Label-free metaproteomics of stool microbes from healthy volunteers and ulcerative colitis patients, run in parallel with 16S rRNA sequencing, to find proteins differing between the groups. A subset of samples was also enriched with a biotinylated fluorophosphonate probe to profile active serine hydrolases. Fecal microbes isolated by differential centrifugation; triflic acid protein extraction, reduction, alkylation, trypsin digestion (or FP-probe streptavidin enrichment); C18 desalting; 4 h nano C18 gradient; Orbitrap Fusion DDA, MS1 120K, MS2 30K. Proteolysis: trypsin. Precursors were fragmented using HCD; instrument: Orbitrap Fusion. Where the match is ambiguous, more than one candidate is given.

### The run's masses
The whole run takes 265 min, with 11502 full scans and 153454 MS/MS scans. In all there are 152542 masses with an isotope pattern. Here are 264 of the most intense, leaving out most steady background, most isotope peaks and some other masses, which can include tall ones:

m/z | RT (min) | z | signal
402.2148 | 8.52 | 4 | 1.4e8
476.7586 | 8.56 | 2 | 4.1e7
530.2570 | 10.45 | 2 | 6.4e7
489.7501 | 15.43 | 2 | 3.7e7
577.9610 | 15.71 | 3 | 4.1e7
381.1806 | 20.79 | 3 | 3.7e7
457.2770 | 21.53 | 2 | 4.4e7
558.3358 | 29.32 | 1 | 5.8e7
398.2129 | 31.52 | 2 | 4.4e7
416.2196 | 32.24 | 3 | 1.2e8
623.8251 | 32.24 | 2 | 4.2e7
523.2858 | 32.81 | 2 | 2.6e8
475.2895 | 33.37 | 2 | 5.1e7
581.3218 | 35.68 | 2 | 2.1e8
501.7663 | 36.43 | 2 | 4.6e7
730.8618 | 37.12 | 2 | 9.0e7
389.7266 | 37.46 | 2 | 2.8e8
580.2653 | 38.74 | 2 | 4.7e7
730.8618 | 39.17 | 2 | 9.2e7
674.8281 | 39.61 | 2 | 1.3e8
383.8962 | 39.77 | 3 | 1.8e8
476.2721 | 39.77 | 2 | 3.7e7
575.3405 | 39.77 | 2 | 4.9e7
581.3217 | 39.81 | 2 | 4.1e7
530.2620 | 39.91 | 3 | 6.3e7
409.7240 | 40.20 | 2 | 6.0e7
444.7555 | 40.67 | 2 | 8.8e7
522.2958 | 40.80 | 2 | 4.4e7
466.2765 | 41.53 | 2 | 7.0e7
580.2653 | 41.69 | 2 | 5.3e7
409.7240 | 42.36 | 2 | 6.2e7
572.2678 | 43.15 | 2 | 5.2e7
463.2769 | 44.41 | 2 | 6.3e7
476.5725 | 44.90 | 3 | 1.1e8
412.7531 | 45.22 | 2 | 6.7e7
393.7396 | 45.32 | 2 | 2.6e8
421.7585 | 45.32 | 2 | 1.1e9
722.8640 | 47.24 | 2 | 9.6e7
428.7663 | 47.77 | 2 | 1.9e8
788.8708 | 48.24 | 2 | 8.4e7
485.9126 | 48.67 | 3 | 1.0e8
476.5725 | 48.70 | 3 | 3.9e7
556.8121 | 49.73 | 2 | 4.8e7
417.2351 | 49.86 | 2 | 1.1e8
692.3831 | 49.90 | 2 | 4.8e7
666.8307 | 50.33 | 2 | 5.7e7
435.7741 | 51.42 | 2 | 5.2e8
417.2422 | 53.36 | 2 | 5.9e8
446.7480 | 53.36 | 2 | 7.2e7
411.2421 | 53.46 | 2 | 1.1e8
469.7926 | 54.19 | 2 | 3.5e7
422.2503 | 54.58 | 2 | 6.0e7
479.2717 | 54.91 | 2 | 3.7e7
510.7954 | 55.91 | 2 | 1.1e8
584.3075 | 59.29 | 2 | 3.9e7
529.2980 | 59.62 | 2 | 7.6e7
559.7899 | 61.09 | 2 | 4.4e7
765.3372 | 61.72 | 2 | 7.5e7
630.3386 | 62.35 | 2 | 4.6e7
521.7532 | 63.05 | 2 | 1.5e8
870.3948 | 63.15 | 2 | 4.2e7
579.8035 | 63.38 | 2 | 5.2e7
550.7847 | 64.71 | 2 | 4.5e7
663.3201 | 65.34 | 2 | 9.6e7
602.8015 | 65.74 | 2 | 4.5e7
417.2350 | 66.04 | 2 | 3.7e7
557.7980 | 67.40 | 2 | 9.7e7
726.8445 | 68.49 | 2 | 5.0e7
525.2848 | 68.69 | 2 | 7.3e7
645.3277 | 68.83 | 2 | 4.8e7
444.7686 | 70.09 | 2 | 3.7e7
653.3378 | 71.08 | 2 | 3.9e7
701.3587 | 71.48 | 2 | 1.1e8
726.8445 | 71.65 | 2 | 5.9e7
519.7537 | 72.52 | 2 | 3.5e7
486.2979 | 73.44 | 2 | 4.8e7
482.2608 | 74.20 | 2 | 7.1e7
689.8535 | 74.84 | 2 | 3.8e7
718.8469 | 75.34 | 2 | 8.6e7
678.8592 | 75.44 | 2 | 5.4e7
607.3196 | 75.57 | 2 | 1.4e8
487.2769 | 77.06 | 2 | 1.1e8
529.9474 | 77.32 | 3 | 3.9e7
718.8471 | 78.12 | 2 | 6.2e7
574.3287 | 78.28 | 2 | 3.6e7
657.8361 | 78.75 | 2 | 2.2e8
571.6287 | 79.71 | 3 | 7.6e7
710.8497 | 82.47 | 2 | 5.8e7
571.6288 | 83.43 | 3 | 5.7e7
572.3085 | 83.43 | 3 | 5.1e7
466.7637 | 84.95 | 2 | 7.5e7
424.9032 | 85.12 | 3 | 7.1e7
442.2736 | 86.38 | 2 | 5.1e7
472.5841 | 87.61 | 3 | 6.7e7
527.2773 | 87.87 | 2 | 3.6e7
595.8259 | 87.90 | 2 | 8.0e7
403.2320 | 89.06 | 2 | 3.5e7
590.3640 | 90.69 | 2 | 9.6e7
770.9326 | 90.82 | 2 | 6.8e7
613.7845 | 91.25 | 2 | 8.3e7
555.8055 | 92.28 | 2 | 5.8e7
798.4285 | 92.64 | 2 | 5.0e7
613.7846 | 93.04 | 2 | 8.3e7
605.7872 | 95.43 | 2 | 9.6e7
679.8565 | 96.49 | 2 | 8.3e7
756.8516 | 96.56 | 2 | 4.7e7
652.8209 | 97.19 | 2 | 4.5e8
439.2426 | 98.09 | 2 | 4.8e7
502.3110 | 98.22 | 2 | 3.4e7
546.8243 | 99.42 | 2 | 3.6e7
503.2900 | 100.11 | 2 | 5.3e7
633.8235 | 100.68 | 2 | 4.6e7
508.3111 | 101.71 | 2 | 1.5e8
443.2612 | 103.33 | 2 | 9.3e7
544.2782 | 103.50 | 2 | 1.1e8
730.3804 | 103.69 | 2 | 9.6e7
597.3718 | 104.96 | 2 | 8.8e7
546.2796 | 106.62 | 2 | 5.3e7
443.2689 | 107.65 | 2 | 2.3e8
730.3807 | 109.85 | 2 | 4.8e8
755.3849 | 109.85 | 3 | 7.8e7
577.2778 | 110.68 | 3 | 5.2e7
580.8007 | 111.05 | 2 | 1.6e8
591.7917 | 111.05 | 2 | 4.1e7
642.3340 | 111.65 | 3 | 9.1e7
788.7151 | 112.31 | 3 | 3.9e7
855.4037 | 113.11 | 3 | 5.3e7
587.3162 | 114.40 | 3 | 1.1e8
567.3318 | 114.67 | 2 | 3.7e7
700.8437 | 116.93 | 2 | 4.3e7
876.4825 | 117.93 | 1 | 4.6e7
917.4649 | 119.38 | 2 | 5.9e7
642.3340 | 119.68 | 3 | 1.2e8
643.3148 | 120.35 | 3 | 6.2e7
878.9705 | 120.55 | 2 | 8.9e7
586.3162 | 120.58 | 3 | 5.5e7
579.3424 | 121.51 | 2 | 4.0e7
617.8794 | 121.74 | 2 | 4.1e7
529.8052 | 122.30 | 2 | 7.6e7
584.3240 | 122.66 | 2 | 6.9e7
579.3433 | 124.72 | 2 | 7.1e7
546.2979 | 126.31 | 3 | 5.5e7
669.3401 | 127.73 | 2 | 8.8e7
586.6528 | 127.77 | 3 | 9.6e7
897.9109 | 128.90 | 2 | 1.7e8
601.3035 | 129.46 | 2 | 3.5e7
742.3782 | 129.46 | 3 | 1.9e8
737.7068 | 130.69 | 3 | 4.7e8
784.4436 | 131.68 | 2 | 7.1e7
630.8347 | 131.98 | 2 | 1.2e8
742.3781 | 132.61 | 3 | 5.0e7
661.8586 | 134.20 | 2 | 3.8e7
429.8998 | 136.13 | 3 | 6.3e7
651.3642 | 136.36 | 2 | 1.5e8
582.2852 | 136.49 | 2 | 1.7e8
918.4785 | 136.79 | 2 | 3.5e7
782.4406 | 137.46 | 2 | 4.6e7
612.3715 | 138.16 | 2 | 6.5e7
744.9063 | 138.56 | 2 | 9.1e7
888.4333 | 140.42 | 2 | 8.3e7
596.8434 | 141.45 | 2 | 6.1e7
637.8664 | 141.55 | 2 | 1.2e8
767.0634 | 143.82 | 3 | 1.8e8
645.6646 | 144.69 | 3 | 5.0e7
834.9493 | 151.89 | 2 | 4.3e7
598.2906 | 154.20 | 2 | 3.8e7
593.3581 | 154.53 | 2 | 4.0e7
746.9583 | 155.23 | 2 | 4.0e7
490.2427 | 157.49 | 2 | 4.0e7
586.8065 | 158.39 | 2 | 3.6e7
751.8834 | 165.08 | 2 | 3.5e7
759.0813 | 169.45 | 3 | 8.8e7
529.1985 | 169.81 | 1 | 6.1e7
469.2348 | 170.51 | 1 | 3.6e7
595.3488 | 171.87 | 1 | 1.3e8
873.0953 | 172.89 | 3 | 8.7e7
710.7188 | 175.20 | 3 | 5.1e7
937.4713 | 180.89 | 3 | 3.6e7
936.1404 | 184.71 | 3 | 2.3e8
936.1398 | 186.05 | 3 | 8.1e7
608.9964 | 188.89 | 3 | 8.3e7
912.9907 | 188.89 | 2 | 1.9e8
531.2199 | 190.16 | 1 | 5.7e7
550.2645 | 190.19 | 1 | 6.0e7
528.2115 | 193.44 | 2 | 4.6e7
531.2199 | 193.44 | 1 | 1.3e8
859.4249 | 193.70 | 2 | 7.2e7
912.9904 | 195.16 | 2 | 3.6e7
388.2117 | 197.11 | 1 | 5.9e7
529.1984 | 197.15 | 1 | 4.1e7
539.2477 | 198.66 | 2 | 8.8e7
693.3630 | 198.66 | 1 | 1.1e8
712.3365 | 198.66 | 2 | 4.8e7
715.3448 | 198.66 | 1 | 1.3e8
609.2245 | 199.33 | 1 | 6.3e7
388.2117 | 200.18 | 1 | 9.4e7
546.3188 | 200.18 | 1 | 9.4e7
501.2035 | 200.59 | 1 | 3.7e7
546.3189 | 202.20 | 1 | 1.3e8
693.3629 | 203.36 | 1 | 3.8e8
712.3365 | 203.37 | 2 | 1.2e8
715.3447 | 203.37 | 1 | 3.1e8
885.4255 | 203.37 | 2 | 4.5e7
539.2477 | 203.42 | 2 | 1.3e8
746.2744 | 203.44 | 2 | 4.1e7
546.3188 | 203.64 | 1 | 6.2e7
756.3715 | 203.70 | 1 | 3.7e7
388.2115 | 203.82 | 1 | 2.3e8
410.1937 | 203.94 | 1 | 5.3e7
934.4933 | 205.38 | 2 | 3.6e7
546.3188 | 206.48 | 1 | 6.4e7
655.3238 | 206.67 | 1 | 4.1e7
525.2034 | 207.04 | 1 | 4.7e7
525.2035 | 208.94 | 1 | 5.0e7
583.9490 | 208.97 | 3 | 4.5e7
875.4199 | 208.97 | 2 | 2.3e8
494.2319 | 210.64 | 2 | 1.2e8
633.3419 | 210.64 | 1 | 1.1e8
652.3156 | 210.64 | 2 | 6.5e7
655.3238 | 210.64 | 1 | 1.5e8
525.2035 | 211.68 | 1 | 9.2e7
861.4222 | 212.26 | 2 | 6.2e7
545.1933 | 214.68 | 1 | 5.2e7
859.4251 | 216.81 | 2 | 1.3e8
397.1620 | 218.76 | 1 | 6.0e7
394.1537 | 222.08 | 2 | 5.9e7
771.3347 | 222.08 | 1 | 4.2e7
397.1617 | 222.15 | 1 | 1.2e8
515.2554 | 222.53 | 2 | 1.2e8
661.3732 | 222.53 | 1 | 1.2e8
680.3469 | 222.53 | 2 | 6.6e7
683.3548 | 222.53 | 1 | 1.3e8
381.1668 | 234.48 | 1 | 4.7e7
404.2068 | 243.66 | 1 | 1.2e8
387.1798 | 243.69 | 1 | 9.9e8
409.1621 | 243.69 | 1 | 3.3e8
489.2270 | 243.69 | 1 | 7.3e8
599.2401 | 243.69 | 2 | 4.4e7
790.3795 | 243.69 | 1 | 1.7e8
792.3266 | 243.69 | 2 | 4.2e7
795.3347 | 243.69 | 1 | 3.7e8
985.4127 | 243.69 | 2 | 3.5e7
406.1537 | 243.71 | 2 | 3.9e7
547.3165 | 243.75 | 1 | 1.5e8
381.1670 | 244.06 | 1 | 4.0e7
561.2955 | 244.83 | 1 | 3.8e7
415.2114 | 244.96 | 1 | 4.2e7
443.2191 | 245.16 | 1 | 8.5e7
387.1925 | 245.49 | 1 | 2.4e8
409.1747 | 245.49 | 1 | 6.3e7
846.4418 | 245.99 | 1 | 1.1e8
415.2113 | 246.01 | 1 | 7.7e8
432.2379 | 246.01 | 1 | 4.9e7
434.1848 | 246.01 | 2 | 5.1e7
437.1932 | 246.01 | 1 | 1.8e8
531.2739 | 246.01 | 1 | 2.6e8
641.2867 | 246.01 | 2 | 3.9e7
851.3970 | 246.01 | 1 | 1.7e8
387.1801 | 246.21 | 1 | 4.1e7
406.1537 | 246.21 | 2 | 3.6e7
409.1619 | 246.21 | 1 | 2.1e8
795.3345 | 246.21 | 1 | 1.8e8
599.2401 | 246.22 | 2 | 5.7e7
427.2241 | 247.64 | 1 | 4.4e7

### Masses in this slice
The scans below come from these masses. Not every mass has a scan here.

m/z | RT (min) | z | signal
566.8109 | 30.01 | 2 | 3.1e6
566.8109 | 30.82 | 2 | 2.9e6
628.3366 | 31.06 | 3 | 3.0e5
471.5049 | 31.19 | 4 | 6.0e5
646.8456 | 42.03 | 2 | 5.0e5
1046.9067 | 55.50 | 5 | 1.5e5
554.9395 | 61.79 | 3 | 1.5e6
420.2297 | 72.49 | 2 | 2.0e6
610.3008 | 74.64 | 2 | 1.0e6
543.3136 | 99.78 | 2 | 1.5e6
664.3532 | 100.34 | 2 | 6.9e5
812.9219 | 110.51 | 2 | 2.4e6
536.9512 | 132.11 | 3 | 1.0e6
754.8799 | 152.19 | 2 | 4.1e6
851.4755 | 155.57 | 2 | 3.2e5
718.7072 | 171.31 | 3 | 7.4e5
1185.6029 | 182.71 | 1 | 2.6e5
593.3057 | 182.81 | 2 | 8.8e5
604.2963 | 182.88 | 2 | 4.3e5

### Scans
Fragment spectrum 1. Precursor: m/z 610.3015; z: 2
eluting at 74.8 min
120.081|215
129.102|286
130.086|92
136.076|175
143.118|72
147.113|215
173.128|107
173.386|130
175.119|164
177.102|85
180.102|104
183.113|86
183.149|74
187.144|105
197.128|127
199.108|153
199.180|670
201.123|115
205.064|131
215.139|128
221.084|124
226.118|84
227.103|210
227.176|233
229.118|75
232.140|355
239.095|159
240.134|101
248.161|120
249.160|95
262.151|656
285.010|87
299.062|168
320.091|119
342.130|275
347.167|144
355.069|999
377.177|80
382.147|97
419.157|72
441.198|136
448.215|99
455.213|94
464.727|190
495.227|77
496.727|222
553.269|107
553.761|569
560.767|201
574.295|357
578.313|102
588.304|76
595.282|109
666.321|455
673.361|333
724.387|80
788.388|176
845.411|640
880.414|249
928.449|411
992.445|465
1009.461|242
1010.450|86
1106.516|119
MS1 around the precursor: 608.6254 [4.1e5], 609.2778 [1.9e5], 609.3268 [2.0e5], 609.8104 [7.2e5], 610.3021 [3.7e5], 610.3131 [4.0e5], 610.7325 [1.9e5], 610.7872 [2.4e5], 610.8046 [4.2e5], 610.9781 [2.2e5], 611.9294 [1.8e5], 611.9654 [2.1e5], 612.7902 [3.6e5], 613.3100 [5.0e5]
Fragment assignments: 175.12 is y1 +R; 262.15 is y2 +S; 377.18 is y3 +D; 448.22 is y4 +A; 595.28 is y5 +F; 666.32 is y6 +A; 880.41 is y8 +DV; 1009.46 is y9 +E; 1106.52 is y10 +P; 553.76 is y10^2; 455.21 is b4; 992.45 is y9-NH3; 183.15 is a2; 342.13 is internal PED; 441.20 is internal PEDV; 120.08 is immonium F
Candidates, best first: {"IPEDVAFADSR": 0.99}

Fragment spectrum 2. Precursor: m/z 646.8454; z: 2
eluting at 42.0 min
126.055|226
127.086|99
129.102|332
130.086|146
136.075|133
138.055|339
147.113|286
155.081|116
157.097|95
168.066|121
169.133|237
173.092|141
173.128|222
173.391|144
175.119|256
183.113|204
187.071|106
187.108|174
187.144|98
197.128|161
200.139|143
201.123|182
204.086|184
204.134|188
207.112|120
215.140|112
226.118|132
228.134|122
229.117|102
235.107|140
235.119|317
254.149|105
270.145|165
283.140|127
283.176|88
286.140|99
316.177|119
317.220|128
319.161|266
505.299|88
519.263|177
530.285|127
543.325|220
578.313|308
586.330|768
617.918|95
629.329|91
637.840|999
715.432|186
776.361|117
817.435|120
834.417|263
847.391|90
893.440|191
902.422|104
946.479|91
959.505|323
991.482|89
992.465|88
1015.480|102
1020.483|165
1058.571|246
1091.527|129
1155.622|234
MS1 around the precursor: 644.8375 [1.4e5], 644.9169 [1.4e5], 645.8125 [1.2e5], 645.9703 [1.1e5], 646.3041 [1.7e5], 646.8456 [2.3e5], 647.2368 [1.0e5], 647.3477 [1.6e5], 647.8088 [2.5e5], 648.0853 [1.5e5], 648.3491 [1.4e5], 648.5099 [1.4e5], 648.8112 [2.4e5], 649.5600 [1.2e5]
Fragment assignments: 147.11 is y1 +K; 317.22 is y3 +GL; 505.30 is y5 +ST; 715.43 is y7 +PL; 959.51 is y9 +DE; 1058.57 is y10 +V; 1155.62 is y11 +P; 578.31 is y11^2; 235.12 is b2 +HP; 129.10 is y1-H2O; 130.09 is y1-NH3; 316.18 is b3-H2O; 1015.48 is b10-H2O; 637.84 is prec-H2O^2
Candidates, best first: {"HPVDEPLSTGLK": 0.99}

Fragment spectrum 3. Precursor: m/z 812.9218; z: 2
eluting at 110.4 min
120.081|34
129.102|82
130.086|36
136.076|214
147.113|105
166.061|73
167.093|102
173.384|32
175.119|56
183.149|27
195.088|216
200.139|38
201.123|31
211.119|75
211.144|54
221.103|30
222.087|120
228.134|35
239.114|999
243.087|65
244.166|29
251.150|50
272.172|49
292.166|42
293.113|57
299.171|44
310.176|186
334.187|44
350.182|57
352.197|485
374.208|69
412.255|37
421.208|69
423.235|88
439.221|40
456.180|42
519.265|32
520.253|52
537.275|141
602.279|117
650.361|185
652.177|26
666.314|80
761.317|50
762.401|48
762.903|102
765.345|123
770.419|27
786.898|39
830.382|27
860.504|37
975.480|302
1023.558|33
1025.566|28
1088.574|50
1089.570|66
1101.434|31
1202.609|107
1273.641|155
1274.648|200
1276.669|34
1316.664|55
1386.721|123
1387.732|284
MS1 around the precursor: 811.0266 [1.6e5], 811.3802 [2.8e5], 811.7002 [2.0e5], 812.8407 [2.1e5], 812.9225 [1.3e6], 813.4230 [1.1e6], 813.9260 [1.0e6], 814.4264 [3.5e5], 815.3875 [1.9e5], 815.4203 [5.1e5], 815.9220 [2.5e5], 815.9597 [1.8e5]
Fragment assignments: no assignments
Candidates, best first: unidentified

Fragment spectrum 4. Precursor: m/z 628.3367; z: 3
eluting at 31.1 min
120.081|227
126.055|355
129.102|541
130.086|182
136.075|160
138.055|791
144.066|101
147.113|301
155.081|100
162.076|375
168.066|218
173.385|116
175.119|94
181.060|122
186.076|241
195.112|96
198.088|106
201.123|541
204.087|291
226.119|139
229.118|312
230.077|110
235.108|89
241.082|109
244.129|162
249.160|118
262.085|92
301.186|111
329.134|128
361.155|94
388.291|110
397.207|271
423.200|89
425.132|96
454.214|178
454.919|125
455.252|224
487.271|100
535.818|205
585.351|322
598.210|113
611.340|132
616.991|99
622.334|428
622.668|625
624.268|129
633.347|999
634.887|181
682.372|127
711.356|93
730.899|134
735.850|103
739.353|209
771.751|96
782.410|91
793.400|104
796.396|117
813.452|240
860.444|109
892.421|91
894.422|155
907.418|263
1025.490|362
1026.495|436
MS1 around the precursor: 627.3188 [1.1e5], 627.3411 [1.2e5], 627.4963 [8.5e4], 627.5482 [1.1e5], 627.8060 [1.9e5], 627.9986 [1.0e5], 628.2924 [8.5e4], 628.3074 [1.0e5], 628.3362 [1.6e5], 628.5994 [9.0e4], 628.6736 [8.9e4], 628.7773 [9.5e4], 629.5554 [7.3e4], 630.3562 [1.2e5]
Fragment assignments: 147.11 is y1 +K; 388.29 is y3 +LK; 535.82 is y9^2; 585.35 is y10^2 +V; 634.89 is y11^2 +V; 813.45 is y14^2 +DNQ; 129.10 is y1-H2O; 130.09 is y1-NH3; 241.08 is b2-NH3; 598.21 is b5-NH3; 894.42 is b8-H2O; 739.35 is b13-H2O^2; 796.40 is b14-NH3^2; 860.44 is b15-NH3^2; 622.33 is prec-H2O^3; 622.67 is prec-NH3^3
Candidates, best first: {"QEDNQVVVTRPNDLKK": 0.90}

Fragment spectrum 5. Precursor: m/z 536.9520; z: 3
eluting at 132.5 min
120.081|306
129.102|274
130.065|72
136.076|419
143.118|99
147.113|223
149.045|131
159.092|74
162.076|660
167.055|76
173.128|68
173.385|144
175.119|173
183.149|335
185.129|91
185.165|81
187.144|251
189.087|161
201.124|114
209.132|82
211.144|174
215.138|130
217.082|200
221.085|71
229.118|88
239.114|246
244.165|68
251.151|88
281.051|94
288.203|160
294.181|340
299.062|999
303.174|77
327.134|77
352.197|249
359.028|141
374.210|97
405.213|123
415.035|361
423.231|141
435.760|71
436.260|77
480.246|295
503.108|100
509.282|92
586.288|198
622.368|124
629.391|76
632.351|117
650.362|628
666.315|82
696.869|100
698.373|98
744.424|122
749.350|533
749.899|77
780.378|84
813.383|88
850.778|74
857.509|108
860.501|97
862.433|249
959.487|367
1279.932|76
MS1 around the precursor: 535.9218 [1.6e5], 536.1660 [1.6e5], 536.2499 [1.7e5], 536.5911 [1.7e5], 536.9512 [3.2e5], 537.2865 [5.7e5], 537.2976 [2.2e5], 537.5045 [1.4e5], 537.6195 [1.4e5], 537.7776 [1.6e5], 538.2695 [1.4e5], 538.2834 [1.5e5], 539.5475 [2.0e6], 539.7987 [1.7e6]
Fragment assignments: 147.11 is y1 +K; 294.18 is y2 +F; 586.29 is y4 +YE; 749.35 is y5 +Y; 862.43 is y6 +L; 959.49 is y7 +P; 480.25 is y7^2; 239.11 is b2 +TH; 352.20 is b3 +L; 423.23 is b4 +A; 650.36 is b6 +NL; 374.21 is b7^2 +P; 860.50 is b8 +L; 129.10 is y1-H2O; 405.21 is y3-H2O; 632.35 is b6-H2O; 622.37 is a6; 666.32 is internal PLYYE; 813.38 is internal PLYYEF; 120.08 is immonium F; 136.08 is immonium Y
Candidates, best first: {"THLANLPLYYEFK": 0.99}

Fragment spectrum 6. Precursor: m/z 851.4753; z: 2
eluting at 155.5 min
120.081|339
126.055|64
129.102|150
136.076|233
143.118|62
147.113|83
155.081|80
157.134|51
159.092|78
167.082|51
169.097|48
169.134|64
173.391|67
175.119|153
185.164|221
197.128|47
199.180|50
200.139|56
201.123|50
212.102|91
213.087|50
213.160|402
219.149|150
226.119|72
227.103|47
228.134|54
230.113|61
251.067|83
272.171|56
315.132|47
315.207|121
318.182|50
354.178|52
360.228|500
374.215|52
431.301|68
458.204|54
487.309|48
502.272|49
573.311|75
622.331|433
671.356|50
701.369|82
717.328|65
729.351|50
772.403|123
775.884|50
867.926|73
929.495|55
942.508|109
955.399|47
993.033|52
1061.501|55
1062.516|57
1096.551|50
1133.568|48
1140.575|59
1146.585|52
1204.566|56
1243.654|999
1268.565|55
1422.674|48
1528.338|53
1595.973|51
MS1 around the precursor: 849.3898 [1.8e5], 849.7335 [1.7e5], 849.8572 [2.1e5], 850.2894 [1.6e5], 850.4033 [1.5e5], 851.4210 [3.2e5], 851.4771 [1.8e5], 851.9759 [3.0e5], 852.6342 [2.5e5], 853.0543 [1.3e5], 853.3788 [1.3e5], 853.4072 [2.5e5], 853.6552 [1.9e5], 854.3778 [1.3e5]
Fragment assignments: 175.12 is y1 +R; 374.22 is y3 +AQ; 502.27 is y4 +Q; 573.31 is y5 +A; 701.37 is y6 +Q; 772.40 is y7 +A; 942.51 is y9 +GL; 1243.65 is y12 +PGF; 622.33 is y12^2; 213.16 is b2 +VI; 360.23 is b3 +F; 185.16 is a2; 155.08 is internal PG; 169.13 is internal VP-CO; 197.13 is internal VP; 318.18 is internal FGL; 120.08 is immonium F
Candidates, best first: {"VIFVPGFGLAQAQAQR": 0.99}

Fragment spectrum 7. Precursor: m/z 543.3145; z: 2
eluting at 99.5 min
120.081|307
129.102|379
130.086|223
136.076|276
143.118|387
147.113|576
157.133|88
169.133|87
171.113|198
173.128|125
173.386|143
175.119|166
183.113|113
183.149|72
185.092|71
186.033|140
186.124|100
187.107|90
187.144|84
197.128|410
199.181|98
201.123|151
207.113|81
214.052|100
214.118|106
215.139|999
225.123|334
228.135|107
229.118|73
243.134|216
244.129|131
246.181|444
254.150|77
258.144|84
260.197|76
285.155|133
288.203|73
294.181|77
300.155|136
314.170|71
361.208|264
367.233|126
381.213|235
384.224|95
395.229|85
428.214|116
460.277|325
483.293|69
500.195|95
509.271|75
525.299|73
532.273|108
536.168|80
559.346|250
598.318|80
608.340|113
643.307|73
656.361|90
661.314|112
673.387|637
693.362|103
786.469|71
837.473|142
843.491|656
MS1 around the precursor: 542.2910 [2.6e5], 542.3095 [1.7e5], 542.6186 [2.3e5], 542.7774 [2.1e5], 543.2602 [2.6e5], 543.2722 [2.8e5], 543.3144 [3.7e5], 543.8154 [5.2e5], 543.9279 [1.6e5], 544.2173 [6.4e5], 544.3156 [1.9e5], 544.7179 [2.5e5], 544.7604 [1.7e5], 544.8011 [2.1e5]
Fragment assignments: 147.11 is y1 +K; 246.18 is y2 +V; 361.21 is y3 +D; 460.28 is y4 +V; 559.35 is y5 +V; 673.39 is y6 +N; 786.47 is y7 +L; 843.49 is y8 +G; 243.13 is b2 +EL; 300.16 is b3 +G; 129.10 is y1-H2O; 130.09 is y1-NH3; 656.36 is y6-NH3; 225.12 is b2-H2O; 395.23 is b4-H2O; 509.27 is b5-H2O; 608.34 is b6-H2O; 215.14 is a2; 143.12 is internal LG-CO; 171.11 is internal LG; 186.12 is internal NV-CO; 214.12 is internal NV; 228.14 is internal LN; 285.16 is internal GLN; 314.17 is internal VVD; 384.22 is internal GLNV; 428.21 is internal NVVD
Candidates, best first: {"ELGLNVVDVK": 0.99}

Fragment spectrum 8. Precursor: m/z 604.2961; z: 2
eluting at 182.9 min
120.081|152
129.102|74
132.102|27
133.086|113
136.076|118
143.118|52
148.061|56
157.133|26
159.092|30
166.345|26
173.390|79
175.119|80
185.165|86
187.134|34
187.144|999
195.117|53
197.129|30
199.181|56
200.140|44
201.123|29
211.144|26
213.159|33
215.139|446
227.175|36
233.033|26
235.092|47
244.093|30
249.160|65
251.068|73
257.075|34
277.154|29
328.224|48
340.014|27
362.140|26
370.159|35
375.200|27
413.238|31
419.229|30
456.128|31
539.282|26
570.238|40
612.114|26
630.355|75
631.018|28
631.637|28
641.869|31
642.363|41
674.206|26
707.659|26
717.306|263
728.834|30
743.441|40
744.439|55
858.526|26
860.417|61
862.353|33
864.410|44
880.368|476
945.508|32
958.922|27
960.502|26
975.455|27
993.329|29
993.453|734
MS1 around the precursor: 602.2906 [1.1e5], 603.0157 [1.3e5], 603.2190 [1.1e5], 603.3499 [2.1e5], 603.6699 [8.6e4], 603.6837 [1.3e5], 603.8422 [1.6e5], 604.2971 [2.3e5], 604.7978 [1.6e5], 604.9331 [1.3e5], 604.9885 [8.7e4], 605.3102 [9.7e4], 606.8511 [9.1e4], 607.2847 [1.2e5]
Fragment assignments: 148.06 is y1 +E; 235.09 is y2 +S; 570.24 is y5 +AE[Cation:Na]I; 717.31 is y6 +F; 880.37 is y7 +Y; 993.45 is y8 +L; 215.14 is b2 +TL; 328.22 is b3 +L; 860.42 is b7; 862.35 is y7-H2O; 197.13 is b2-H2O; 187.14 is a2; 199.18 is internal LL-CO; 201.12 is internal IS; 227.18 is internal LL; 249.16 is internal LY-CO; 277.15 is internal LY; 120.08 is immonium F; 136.08 is immonium Y
Candidates, best first: {"TLLYFAEISE with a sodium ion in place of a proton (+21.982 Da); the site is not settled": 0.90}

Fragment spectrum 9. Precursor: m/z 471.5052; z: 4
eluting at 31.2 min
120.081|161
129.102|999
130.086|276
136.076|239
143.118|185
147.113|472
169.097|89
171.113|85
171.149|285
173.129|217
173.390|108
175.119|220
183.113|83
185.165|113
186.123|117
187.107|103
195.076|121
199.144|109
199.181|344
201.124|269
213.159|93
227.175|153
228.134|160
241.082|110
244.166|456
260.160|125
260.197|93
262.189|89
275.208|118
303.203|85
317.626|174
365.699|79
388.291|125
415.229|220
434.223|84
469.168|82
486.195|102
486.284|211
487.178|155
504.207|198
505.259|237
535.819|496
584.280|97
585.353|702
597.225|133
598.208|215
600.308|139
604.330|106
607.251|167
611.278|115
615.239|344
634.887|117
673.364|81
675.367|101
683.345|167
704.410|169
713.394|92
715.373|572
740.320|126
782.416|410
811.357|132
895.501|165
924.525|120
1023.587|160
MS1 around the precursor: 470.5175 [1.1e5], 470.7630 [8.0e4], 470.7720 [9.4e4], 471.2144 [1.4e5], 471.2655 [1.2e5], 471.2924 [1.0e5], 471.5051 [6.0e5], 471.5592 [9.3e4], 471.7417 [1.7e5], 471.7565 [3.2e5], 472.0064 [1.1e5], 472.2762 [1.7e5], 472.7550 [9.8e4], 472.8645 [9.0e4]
The same neutral mass as scan 4, at another charge and at about the same time. The peaks in common include that scan's y1, y3, y9^2, y10^2 and y11^2.
Fragment assignments: 147.11 is y1 +K; 275.21 is y2 +K; 388.29 is y3 +L; 486.28 is y8^2; 535.82 is y9^2 +V; 585.35 is y10^2 +V; 634.89 is y11^2 +V; 487.18 is b4; 615.24 is b5 +Q; 129.10 is y1-H2O; 130.09 is y1-NH3; 241.08 is b2-NH3; 469.17 is b4-H2O; 597.23 is b5-H2O; 598.21 is b5-NH3
Candidates, best first: {"QEDNQVVVTRPNDLKK": 0.99}

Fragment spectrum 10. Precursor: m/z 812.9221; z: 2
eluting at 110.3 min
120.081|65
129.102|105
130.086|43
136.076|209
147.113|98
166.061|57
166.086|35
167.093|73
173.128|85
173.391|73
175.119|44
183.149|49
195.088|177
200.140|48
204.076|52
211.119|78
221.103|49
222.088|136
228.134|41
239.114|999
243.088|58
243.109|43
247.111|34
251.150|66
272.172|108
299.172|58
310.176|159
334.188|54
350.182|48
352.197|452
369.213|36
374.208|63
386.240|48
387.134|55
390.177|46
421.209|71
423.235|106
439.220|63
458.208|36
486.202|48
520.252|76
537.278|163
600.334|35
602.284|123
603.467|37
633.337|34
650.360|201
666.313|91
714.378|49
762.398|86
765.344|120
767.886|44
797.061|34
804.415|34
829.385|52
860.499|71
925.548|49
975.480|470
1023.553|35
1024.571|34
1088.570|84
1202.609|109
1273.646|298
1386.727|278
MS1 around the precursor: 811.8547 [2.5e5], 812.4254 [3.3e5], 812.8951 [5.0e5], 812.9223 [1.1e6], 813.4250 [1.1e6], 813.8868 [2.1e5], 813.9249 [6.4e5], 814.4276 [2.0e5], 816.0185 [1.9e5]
Fragment assignments: no assignments
Candidates, best first: unidentified

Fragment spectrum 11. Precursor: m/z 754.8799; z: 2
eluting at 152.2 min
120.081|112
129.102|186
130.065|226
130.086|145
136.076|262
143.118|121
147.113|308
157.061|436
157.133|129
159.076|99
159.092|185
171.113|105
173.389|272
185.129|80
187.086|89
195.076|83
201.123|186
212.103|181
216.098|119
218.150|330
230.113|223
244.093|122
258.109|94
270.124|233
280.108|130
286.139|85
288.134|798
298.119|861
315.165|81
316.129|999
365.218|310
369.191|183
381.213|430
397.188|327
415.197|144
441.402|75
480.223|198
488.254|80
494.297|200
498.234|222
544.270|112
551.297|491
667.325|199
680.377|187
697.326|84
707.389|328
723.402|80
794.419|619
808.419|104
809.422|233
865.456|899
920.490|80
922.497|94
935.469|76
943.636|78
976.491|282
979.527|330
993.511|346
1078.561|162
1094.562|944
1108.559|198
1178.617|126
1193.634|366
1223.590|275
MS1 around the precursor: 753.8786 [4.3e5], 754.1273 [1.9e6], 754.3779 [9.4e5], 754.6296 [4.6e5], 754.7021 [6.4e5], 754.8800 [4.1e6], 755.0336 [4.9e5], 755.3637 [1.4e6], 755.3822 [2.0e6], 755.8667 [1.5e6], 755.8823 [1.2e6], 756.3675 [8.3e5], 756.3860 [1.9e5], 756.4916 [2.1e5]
Fragment assignments: 147.11 is y1 +K; 218.15 is y2 +A; 365.22 is y3 +F; 551.30 is y4 +W; 707.39 is y6 +GV; 794.42 is y7 +S; 865.46 is y8 +A; 993.51 is y9 +Q; 1094.56 is y10 +T; 1193.63 is y11 +V; 316.13 is b2 +EW; 415.20 is b3 +V; 129.10 is y1-H2O; 130.09 is y1-NH3; 201.12 is y2-NH3; 976.49 is y9-NH3; 488.25 is y9-H2O^2; 298.12 is b2-H2O; 397.19 is b3-H2O; 498.23 is b4-H2O; 697.33 is b6-H2O; 288.13 is a2; 159.08 is internal AS; 212.10 is internal TQ-H2O; 216.10 is internal ASG; 230.11 is internal TQ; 315.17 is internal ASGV; 120.08 is immonium F; 159.09 is immonium W
Candidates, best first: {"EWVTQASGVWFAK": 0.99}

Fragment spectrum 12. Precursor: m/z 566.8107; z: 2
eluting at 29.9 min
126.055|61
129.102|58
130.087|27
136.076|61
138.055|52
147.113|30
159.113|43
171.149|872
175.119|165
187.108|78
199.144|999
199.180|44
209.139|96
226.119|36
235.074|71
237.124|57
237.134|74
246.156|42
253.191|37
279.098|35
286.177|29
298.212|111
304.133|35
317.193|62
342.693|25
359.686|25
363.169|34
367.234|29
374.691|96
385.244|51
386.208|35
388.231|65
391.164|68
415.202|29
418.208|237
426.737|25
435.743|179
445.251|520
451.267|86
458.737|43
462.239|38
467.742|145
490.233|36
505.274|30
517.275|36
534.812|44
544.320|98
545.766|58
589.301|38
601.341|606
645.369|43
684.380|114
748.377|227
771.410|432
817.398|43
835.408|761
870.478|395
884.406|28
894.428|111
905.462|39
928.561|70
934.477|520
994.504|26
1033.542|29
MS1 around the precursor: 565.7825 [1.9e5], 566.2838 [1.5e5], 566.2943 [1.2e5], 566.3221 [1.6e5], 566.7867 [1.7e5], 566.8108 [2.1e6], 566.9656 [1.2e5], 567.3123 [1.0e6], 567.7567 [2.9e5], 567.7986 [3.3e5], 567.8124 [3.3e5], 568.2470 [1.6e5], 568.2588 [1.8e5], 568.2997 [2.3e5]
Fragment assignments: 175.12 is y1 +R; 246.16 is y2 +A; 317.19 is y3 +A; 388.23 is y4 +A; 445.25 is y5 +G; 544.32 is y6 +V; 601.34 is y7 +G; 748.38 is y8 +M[Oxidation]; 374.69 is y8^2; 835.41 is y9 +S; 418.21 is y9^2; 934.48 is y10 +V; 467.74 is y10^2; 1033.54 is y11 +V; 517.28 is y11^2; 199.14 is b2 +VV; 298.21 is b3 +V; 385.24 is b4 +S; 589.30 is b6 +M[Oxidation]G; 684.38 is y8-CH4SO; 342.69 is y8-CH4SO^2; 771.41 is y9-CH4SO; 817.40 is y9-H2O; 386.21 is y9-CH4SO^2; 870.48 is y10-CH4SO; 435.74 is y10-CH4SO^2; 458.74 is y10-H2O^2; 367.23 is b4-H2O; 171.15 is a2; 534.81 is prec-CH4SO^2; 159.11 is internal VS-CO; 187.11 is internal VS; 235.07 is internal SM[Oxidation]; 286.18 is internal VVS; 304.13 is internal M[Oxidation]GV; 391.16 is internal VSM[Oxidation]G
Candidates, best first: {"VVVSM[Oxidation]GVGAAAR": 0.99}

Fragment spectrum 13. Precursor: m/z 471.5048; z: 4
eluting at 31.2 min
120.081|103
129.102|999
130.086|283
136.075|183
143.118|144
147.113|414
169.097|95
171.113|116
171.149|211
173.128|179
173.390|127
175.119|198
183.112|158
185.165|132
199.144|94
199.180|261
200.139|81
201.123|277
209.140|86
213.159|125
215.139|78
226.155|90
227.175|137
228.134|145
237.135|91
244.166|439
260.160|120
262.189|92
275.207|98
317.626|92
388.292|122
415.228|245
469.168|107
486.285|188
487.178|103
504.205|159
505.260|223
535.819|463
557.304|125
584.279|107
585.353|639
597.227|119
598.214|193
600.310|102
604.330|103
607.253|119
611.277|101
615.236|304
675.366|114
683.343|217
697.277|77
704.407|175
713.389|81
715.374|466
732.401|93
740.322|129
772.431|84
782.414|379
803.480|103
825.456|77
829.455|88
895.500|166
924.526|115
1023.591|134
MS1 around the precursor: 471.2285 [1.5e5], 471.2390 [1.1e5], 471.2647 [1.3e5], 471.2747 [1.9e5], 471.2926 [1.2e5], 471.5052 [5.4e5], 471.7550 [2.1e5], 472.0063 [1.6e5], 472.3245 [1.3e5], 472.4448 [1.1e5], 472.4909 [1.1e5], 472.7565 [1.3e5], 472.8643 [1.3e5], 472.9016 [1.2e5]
Same precursor as scan 9 and at about the same time. The peaks in common include scan 9's b4, b5, y1, y2, y3, y8^2, y9^2 and y10^2.
Fragment assignments: 147.11 is y1 +K; 275.21 is y2 +K; 388.29 is y3 +L; 486.29 is y8^2; 535.82 is y9^2 +V; 585.35 is y10^2 +V; 487.18 is b4; 615.24 is b5 +Q; 129.10 is y1-H2O; 130.09 is y1-NH3; 469.17 is b4-H2O; 597.23 is b5-H2O; 598.21 is b5-NH3; 697.28 is b6-NH3
Candidates, best first: {"QEDNQVVVTRPNDLKK": 0.99}

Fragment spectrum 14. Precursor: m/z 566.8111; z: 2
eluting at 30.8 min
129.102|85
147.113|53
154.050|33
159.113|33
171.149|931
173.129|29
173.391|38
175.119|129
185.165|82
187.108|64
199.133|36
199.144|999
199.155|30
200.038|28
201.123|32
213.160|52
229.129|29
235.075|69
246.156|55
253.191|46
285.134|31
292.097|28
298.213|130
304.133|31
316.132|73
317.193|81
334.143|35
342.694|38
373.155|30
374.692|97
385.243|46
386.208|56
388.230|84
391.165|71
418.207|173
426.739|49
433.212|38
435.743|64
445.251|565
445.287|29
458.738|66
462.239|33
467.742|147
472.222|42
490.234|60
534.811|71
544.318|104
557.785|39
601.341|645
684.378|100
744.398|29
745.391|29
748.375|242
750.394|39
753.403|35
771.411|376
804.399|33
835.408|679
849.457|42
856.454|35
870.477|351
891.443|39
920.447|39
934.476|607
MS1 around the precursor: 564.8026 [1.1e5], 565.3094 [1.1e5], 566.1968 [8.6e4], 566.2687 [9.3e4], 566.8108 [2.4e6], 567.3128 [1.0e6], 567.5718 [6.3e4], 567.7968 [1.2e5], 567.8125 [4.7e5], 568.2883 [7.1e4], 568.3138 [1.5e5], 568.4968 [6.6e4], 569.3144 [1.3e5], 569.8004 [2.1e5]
The same precursor as scan 12. The peaks in common include scan 12's y6, y7, y8, y8^2, y9, y9^2, y10 and y10^2.
Fragment assignments: 175.12 is y1 +R; 246.16 is y2 +A; 317.19 is y3 +A; 388.23 is y4 +A; 445.25 is y5 +G; 544.32 is y6 +V; 601.34 is y7 +G; 748.38 is y8 +M[Oxidation]; 374.69 is y8^2; 835.41 is y9 +S; 418.21 is y9^2; 934.48 is y10 +V; 467.74 is y10^2; 199.14 is b2 +VV; 298.21 is b3 +V; 385.24 is b4 +S; 745.39 is b8; 229.13 is y2-NH3; 684.38 is y8-CH4SO; 342.69 is y8-CH4SO^2; 771.41 is y9-CH4SO; 386.21 is y9-CH4SO^2; 870.48 is y10-CH4SO; 435.74 is y10-CH4SO^2; 458.74 is y10-H2O^2; 171.15 is a2; 534.81 is prec-CH4SO^2; 159.11 is internal VS-CO; 187.11 is internal VS; 235.08 is internal SM[Oxidation]; 292.10 is internal SM[Oxidation]G; 304.13 is internal M[Oxidation]GV; 316.13 is internal VSM[Oxidation]-H2O; 334.14 is internal VSM[Oxidation]; 391.17 is internal VSM[Oxidation]G; 433.21 is internal VVSM[Oxidation]
Candidates, best first: {"VVVSM[Oxidation]GVGAAAR": 0.99}

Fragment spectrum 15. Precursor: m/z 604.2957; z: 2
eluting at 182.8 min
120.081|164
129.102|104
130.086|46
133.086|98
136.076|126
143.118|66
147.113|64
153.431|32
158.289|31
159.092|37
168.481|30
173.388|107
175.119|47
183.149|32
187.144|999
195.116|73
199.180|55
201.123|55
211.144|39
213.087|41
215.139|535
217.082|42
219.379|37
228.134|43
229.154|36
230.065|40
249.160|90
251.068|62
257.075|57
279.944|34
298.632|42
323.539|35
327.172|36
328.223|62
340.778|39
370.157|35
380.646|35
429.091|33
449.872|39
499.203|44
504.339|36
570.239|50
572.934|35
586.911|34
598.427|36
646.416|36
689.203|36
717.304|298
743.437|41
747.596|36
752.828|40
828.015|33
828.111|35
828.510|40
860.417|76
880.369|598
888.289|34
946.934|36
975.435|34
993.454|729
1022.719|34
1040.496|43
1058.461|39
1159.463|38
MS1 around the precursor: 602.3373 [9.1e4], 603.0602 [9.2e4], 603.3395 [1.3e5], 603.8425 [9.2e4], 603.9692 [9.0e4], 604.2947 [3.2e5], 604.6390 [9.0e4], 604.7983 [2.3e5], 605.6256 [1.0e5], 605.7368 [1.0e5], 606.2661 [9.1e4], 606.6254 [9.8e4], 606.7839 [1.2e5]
Same precursor as scan 8 and at about the same time. A modification may sit on another residue here, which would move the fragments between the two sites. The peaks in common include that scan's b2, b3, y5, y6, y7 and y8.
Fragment assignments: 257.08 is y2 +SE[Cation:Na]; 370.16 is y3 +I; 499.20 is y4 +E; 570.24 is y5 +A; 717.30 is y6 +F; 880.37 is y7 +Y; 993.45 is y8 +L; 215.14 is b2 +TL; 328.22 is b3 +L; 975.44 is y8-H2O; 187.14 is a2; 201.12 is internal IS; 120.08 is immonium F; 136.08 is immonium Y
Candidates, best first: {"TLLYFAEISE and a sodium ion in place of a proton (+21.982 Da), position not fixed by the fragments": 0.90}

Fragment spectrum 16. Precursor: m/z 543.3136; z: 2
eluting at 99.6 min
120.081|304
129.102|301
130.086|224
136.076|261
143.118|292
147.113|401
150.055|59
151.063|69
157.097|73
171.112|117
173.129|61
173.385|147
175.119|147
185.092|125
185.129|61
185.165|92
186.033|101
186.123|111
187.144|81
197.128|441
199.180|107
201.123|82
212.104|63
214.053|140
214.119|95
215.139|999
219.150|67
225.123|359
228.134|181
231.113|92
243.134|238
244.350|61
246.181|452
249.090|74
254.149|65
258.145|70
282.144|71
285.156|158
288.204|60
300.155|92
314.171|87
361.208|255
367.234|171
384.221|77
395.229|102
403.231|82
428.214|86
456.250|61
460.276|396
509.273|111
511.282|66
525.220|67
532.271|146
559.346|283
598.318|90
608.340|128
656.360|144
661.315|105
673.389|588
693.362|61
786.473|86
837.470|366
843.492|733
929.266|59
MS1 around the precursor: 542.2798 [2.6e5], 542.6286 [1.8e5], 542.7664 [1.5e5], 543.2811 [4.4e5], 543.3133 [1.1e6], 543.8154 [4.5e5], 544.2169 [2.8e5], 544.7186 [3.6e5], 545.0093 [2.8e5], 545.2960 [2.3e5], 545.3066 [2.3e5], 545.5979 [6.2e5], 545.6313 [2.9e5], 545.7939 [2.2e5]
The same precursor as scan 7 and at about the same time. Recurring here: scan 7's y1, y2, y3, y4, y5, y6, y7 and y8.
Fragment assignments: 147.11 is y1 +K; 246.18 is y2 +V; 361.21 is y3 +D; 460.28 is y4 +V; 559.35 is y5 +V; 673.39 is y6 +N; 786.47 is y7 +L; 843.49 is y8 +G; 243.13 is b2 +EL; 300.16 is b3 +G; 129.10 is y1-H2O; 130.09 is y1-NH3; 656.36 is y6-NH3; 225.12 is b2-H2O; 282.14 is b3-H2O; 395.23 is b4-H2O; 509.27 is b5-H2O; 608.34 is b6-H2O; 215.14 is a2; 143.12 is internal LG-CO; 171.11 is internal LG; 186.12 is internal NV-CO; 214.12 is internal NV; 228.13 is internal LN; 285.16 is internal GLN; 314.17 is internal VVD; 384.22 is internal GLNV; 428.21 is internal NVVD
Candidates, best first: {"ELGLNVVDVK": 0.99}

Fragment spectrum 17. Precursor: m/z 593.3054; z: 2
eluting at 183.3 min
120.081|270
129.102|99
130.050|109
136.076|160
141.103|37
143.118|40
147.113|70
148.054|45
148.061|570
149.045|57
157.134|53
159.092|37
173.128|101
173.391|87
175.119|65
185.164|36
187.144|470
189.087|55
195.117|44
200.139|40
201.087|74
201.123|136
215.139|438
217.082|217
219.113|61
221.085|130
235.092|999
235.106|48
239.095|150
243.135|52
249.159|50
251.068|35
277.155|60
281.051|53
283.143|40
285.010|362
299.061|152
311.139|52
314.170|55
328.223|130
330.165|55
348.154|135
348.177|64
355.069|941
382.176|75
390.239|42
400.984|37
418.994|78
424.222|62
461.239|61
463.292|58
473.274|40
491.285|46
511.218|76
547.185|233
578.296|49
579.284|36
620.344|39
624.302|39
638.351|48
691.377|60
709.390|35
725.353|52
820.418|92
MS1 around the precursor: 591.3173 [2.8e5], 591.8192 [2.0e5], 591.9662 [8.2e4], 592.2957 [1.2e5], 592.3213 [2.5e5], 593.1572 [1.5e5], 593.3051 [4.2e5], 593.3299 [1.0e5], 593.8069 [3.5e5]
Relative to scan 15, this peptide measures about 21.98 Da lighter. Shared peaks include scan 15's b2 and b3. Moved by the same mass: that scan's y2 to 235.09, y3 to 348.18.
Fragment assignments: 148.06 is y1 +E; 235.09 is y2 +S; 348.18 is y3 +I; 215.14 is b2 +TL; 328.22 is b3 +L; 491.29 is b4 +Y; 638.35 is b5 +F; 709.39 is b6 +A; 130.05 is y1-H2O; 217.08 is y2-H2O; 330.17 is y3-H2O; 473.27 is b4-H2O; 620.34 is b5-H2O; 691.38 is b6-H2O; 820.42 is b7-H2O; 187.14 is a2; 463.29 is a4; 173.13 is internal IS-CO; 201.09 is internal AE; 201.12 is internal IS; 219.11 is internal FA; 243.14 is internal EI; 249.16 is internal LY-CO; 277.16 is internal LY; 283.14 is internal YF-CO; 311.14 is internal YF; 314.17 is internal AEI; 348.15 is internal FAE; 382.18 is internal YFA; 390.24 is internal LLY; 424.22 is internal LYF; 461.24 is internal FAEI; 511.22 is internal YFAE; 120.08 is immonium F; 136.08 is immonium Y
Candidates, best first: {"TLLYFAEISE": 0.99}

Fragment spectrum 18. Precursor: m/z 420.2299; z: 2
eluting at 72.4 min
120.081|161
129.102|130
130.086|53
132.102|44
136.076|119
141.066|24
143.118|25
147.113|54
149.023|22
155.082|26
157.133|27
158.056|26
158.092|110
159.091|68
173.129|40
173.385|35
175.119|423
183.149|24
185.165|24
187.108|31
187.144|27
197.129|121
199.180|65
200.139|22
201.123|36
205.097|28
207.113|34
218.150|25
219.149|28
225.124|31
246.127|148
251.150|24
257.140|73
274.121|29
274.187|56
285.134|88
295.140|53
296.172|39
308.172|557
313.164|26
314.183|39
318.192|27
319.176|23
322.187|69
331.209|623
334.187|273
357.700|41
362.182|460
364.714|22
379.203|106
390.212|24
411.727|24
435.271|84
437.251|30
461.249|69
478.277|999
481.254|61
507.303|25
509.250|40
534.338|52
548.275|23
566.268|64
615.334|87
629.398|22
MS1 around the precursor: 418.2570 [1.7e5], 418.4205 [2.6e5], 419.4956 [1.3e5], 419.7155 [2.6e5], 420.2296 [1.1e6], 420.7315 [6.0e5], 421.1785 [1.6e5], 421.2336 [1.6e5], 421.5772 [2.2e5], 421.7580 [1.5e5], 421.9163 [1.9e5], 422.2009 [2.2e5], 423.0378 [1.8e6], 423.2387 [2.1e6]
Fragment assignments: 175.12 is y1 +R; 274.19 is y2 +V; 331.21 is y3 +G; 478.28 is y4 +F; 615.33 is y5 +H; 308.17 is y5^2; 364.71 is y6^2 +L; 225.12 is b2 +[Gln->pyro-Glu]-QL; 362.18 is b3 +H; 509.25 is b4 +F; 566.27 is b5 +G; 158.09 is y1-NH3; 314.18 is y3-NH3; 461.25 is y4-NH3; 207.11 is b2-H2O; 246.13 is b4-H2O^2; 197.13 is a2; 334.19 is a3; 481.25 is a4; 205.10 is internal FG; 251.15 is internal LH; 257.14 is internal HF-CO; 285.13 is internal HF; 120.08 is immonium F
Candidates, best first: {"[Gln->pyro-Glu]-QLHFGVR": 0.99}

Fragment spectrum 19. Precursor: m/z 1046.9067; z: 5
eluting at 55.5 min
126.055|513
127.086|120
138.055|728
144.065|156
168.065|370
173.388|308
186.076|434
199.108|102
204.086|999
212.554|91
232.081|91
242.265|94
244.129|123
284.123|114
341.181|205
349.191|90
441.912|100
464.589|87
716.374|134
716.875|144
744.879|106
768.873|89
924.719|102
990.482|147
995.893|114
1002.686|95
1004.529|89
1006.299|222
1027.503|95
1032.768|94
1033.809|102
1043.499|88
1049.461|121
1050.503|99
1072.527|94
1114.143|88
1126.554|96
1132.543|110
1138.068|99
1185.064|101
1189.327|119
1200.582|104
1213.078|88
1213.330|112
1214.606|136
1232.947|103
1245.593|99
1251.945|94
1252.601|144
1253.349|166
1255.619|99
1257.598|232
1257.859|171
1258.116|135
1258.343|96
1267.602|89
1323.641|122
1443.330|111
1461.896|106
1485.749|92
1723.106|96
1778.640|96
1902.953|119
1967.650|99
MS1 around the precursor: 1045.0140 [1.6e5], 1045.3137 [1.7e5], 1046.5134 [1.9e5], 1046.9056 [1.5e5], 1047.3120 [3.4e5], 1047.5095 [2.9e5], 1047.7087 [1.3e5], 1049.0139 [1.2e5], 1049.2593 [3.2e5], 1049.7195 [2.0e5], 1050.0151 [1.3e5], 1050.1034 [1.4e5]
Fragment assignments: no assignments
Candidates, best first: unknown

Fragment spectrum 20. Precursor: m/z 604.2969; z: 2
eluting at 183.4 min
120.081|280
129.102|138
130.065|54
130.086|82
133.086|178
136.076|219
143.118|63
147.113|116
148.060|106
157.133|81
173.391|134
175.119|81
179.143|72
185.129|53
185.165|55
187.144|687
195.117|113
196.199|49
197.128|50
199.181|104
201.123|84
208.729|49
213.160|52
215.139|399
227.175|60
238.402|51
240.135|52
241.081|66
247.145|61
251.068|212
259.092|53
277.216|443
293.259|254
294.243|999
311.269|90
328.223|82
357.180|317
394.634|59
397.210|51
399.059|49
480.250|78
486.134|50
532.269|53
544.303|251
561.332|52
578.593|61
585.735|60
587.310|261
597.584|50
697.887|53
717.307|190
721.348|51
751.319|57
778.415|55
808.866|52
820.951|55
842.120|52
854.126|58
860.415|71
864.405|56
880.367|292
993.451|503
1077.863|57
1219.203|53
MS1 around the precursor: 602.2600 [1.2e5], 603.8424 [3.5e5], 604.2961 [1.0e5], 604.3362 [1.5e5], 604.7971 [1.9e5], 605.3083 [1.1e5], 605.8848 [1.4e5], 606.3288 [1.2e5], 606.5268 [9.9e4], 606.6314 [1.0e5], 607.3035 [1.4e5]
The same precursor as scan 8. The peaks in common include that scan's b2, b3, b7, y1, y6, y7 and y8.
Fragment assignments: 148.06 is y1 +E; 717.31 is y6; 880.37 is y7 +Y; 993.45 is y8 +L; 215.14 is b2 +TL; 328.22 is b3 +L; 860.42 is b7; 197.13 is b2-H2O; 187.14 is a2; 120.08 is immonium F; 136.08 is immonium Y
Candidates, best first: {"TLLYFAEISE plus a sodium ion in place of a proton (+21.982 Da), site not determined": 0.90}

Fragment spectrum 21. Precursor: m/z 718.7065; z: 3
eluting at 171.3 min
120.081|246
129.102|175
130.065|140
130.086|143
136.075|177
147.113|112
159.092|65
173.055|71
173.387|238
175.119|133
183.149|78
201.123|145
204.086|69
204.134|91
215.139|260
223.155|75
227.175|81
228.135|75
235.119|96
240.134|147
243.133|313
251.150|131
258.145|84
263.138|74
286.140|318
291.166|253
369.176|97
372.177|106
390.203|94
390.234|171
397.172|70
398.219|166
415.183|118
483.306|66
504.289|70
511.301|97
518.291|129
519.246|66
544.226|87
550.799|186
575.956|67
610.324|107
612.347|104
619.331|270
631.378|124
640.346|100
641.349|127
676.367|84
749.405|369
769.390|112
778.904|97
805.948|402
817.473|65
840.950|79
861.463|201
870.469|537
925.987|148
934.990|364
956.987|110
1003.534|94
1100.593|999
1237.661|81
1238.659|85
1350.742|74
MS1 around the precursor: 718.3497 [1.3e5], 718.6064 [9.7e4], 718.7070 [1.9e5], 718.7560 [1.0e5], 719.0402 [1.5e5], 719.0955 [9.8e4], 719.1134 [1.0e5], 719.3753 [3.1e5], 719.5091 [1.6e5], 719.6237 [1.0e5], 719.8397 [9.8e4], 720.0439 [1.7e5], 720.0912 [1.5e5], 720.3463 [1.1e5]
Fragment assignments: 147.11 is y1 +K; 204.13 is y2 +G; 291.17 is y3 +S; 390.23 is y4 +V; 518.29 is y5 +Q; 631.38 is y6 +I; 817.47 is y8 +SV; 1003.53 is y10 +GE; 1100.59 is y11 +P; 550.80 is y11^2; 1237.66 is y12 +H; 619.33 is y12^2; 1350.74 is y13 +L; 749.41 is y14^2 +F; 805.95 is y15^2 +I; 870.47 is y16^2 +E; 934.99 is y17^2 +E; 173.06 is b2 +GD; 286.14 is b3 +L; 415.18 is b4 +E; 544.23 is b5 +E; 129.10 is y1-H2O; 130.09 is y1-NH3; 610.32 is y12-H2O^2; 861.46 is y16-H2O^2; 925.99 is y17-H2O^2; 397.17 is b4-H2O; 258.15 is a3; 215.14 is internal LE-CO; 223.16 is internal LH-CO; 228.14 is internal QV; 235.12 is internal HP; 243.13 is internal LE; 251.15 is internal LH; 372.18 is internal LEE; 390.20 is internal EIF; 398.22 is internal FLH; 511.30 is internal IFLH; 519.25 is internal EEIF; 120.08 is immonium F; 1238.66 is y12 iso1
Candidates, best first: {"GDLEEIFLHPGESVIQVSGK": 0.99}

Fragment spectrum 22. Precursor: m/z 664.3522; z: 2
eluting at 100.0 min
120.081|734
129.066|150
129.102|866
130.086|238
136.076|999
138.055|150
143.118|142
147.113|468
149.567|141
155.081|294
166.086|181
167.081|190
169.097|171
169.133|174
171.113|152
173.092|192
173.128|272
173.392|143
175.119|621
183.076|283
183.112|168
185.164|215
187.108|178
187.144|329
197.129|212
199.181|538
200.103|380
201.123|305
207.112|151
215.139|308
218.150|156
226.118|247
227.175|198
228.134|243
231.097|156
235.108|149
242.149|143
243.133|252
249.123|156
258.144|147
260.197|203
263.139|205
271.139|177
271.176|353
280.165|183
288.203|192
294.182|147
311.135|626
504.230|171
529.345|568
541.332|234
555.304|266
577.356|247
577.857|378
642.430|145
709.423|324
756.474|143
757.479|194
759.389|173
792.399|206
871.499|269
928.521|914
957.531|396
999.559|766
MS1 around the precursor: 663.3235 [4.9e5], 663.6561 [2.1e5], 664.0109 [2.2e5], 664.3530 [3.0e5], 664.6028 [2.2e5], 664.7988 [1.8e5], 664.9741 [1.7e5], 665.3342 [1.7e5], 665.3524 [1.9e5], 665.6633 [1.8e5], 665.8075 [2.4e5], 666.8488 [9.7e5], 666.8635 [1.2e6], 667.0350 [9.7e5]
Fragment assignments: 175.12 is y1 +R; 288.20 is y2 +L; 529.35 is y5 +GAL; 642.43 is y6 +I; 756.47 is y7 +N; 871.50 is y8 +D; 928.52 is y9 +G; 999.56 is y10 +A; 271.18 is y2-NH3; 555.30 is y11-H2O^2; 183.08 is b2-H2O; 311.14 is b3-H2O; 173.09 is a2; 242.15 is internal IGA; 271.14 is internal AQA
Candidates, best first: {"EAQAGDNIGALLR": 0.99}

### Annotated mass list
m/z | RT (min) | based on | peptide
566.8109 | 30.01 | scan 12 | VVVSM[Oxidation]GVGAAAR
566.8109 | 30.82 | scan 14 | VVVSM[Oxidation]GVGAAAR
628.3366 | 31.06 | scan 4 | QEDNQVVVTRPNDLKK
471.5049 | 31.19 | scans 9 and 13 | QEDNQVVVTRPNDLKK
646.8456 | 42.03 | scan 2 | HPVDEPLSTGLK
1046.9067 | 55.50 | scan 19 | not assigned
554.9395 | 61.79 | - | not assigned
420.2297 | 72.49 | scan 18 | [Gln->pyro-Glu]-QLHFGVR
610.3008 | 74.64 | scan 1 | IPEDVAFADSR
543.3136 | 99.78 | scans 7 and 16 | ELGLNVVDVK
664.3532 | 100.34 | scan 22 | EAQAGDNIGALLR
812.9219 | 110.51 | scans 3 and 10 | not assigned
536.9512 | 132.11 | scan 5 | THLANLPLYYEFK
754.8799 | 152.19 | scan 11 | EWVTQASGVWFAK
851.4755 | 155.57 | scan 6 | VIFVPGFGLAQAQAQR
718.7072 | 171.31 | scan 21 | GDLEEIFLHPGESVIQVSGK
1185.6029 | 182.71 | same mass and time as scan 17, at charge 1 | TLLYFAEISE
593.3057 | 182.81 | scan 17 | TLLYFAEISE
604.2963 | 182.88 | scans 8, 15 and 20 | TLLYFAEISE plus a sodium ion in place of a proton (+21.982 Da), site not determined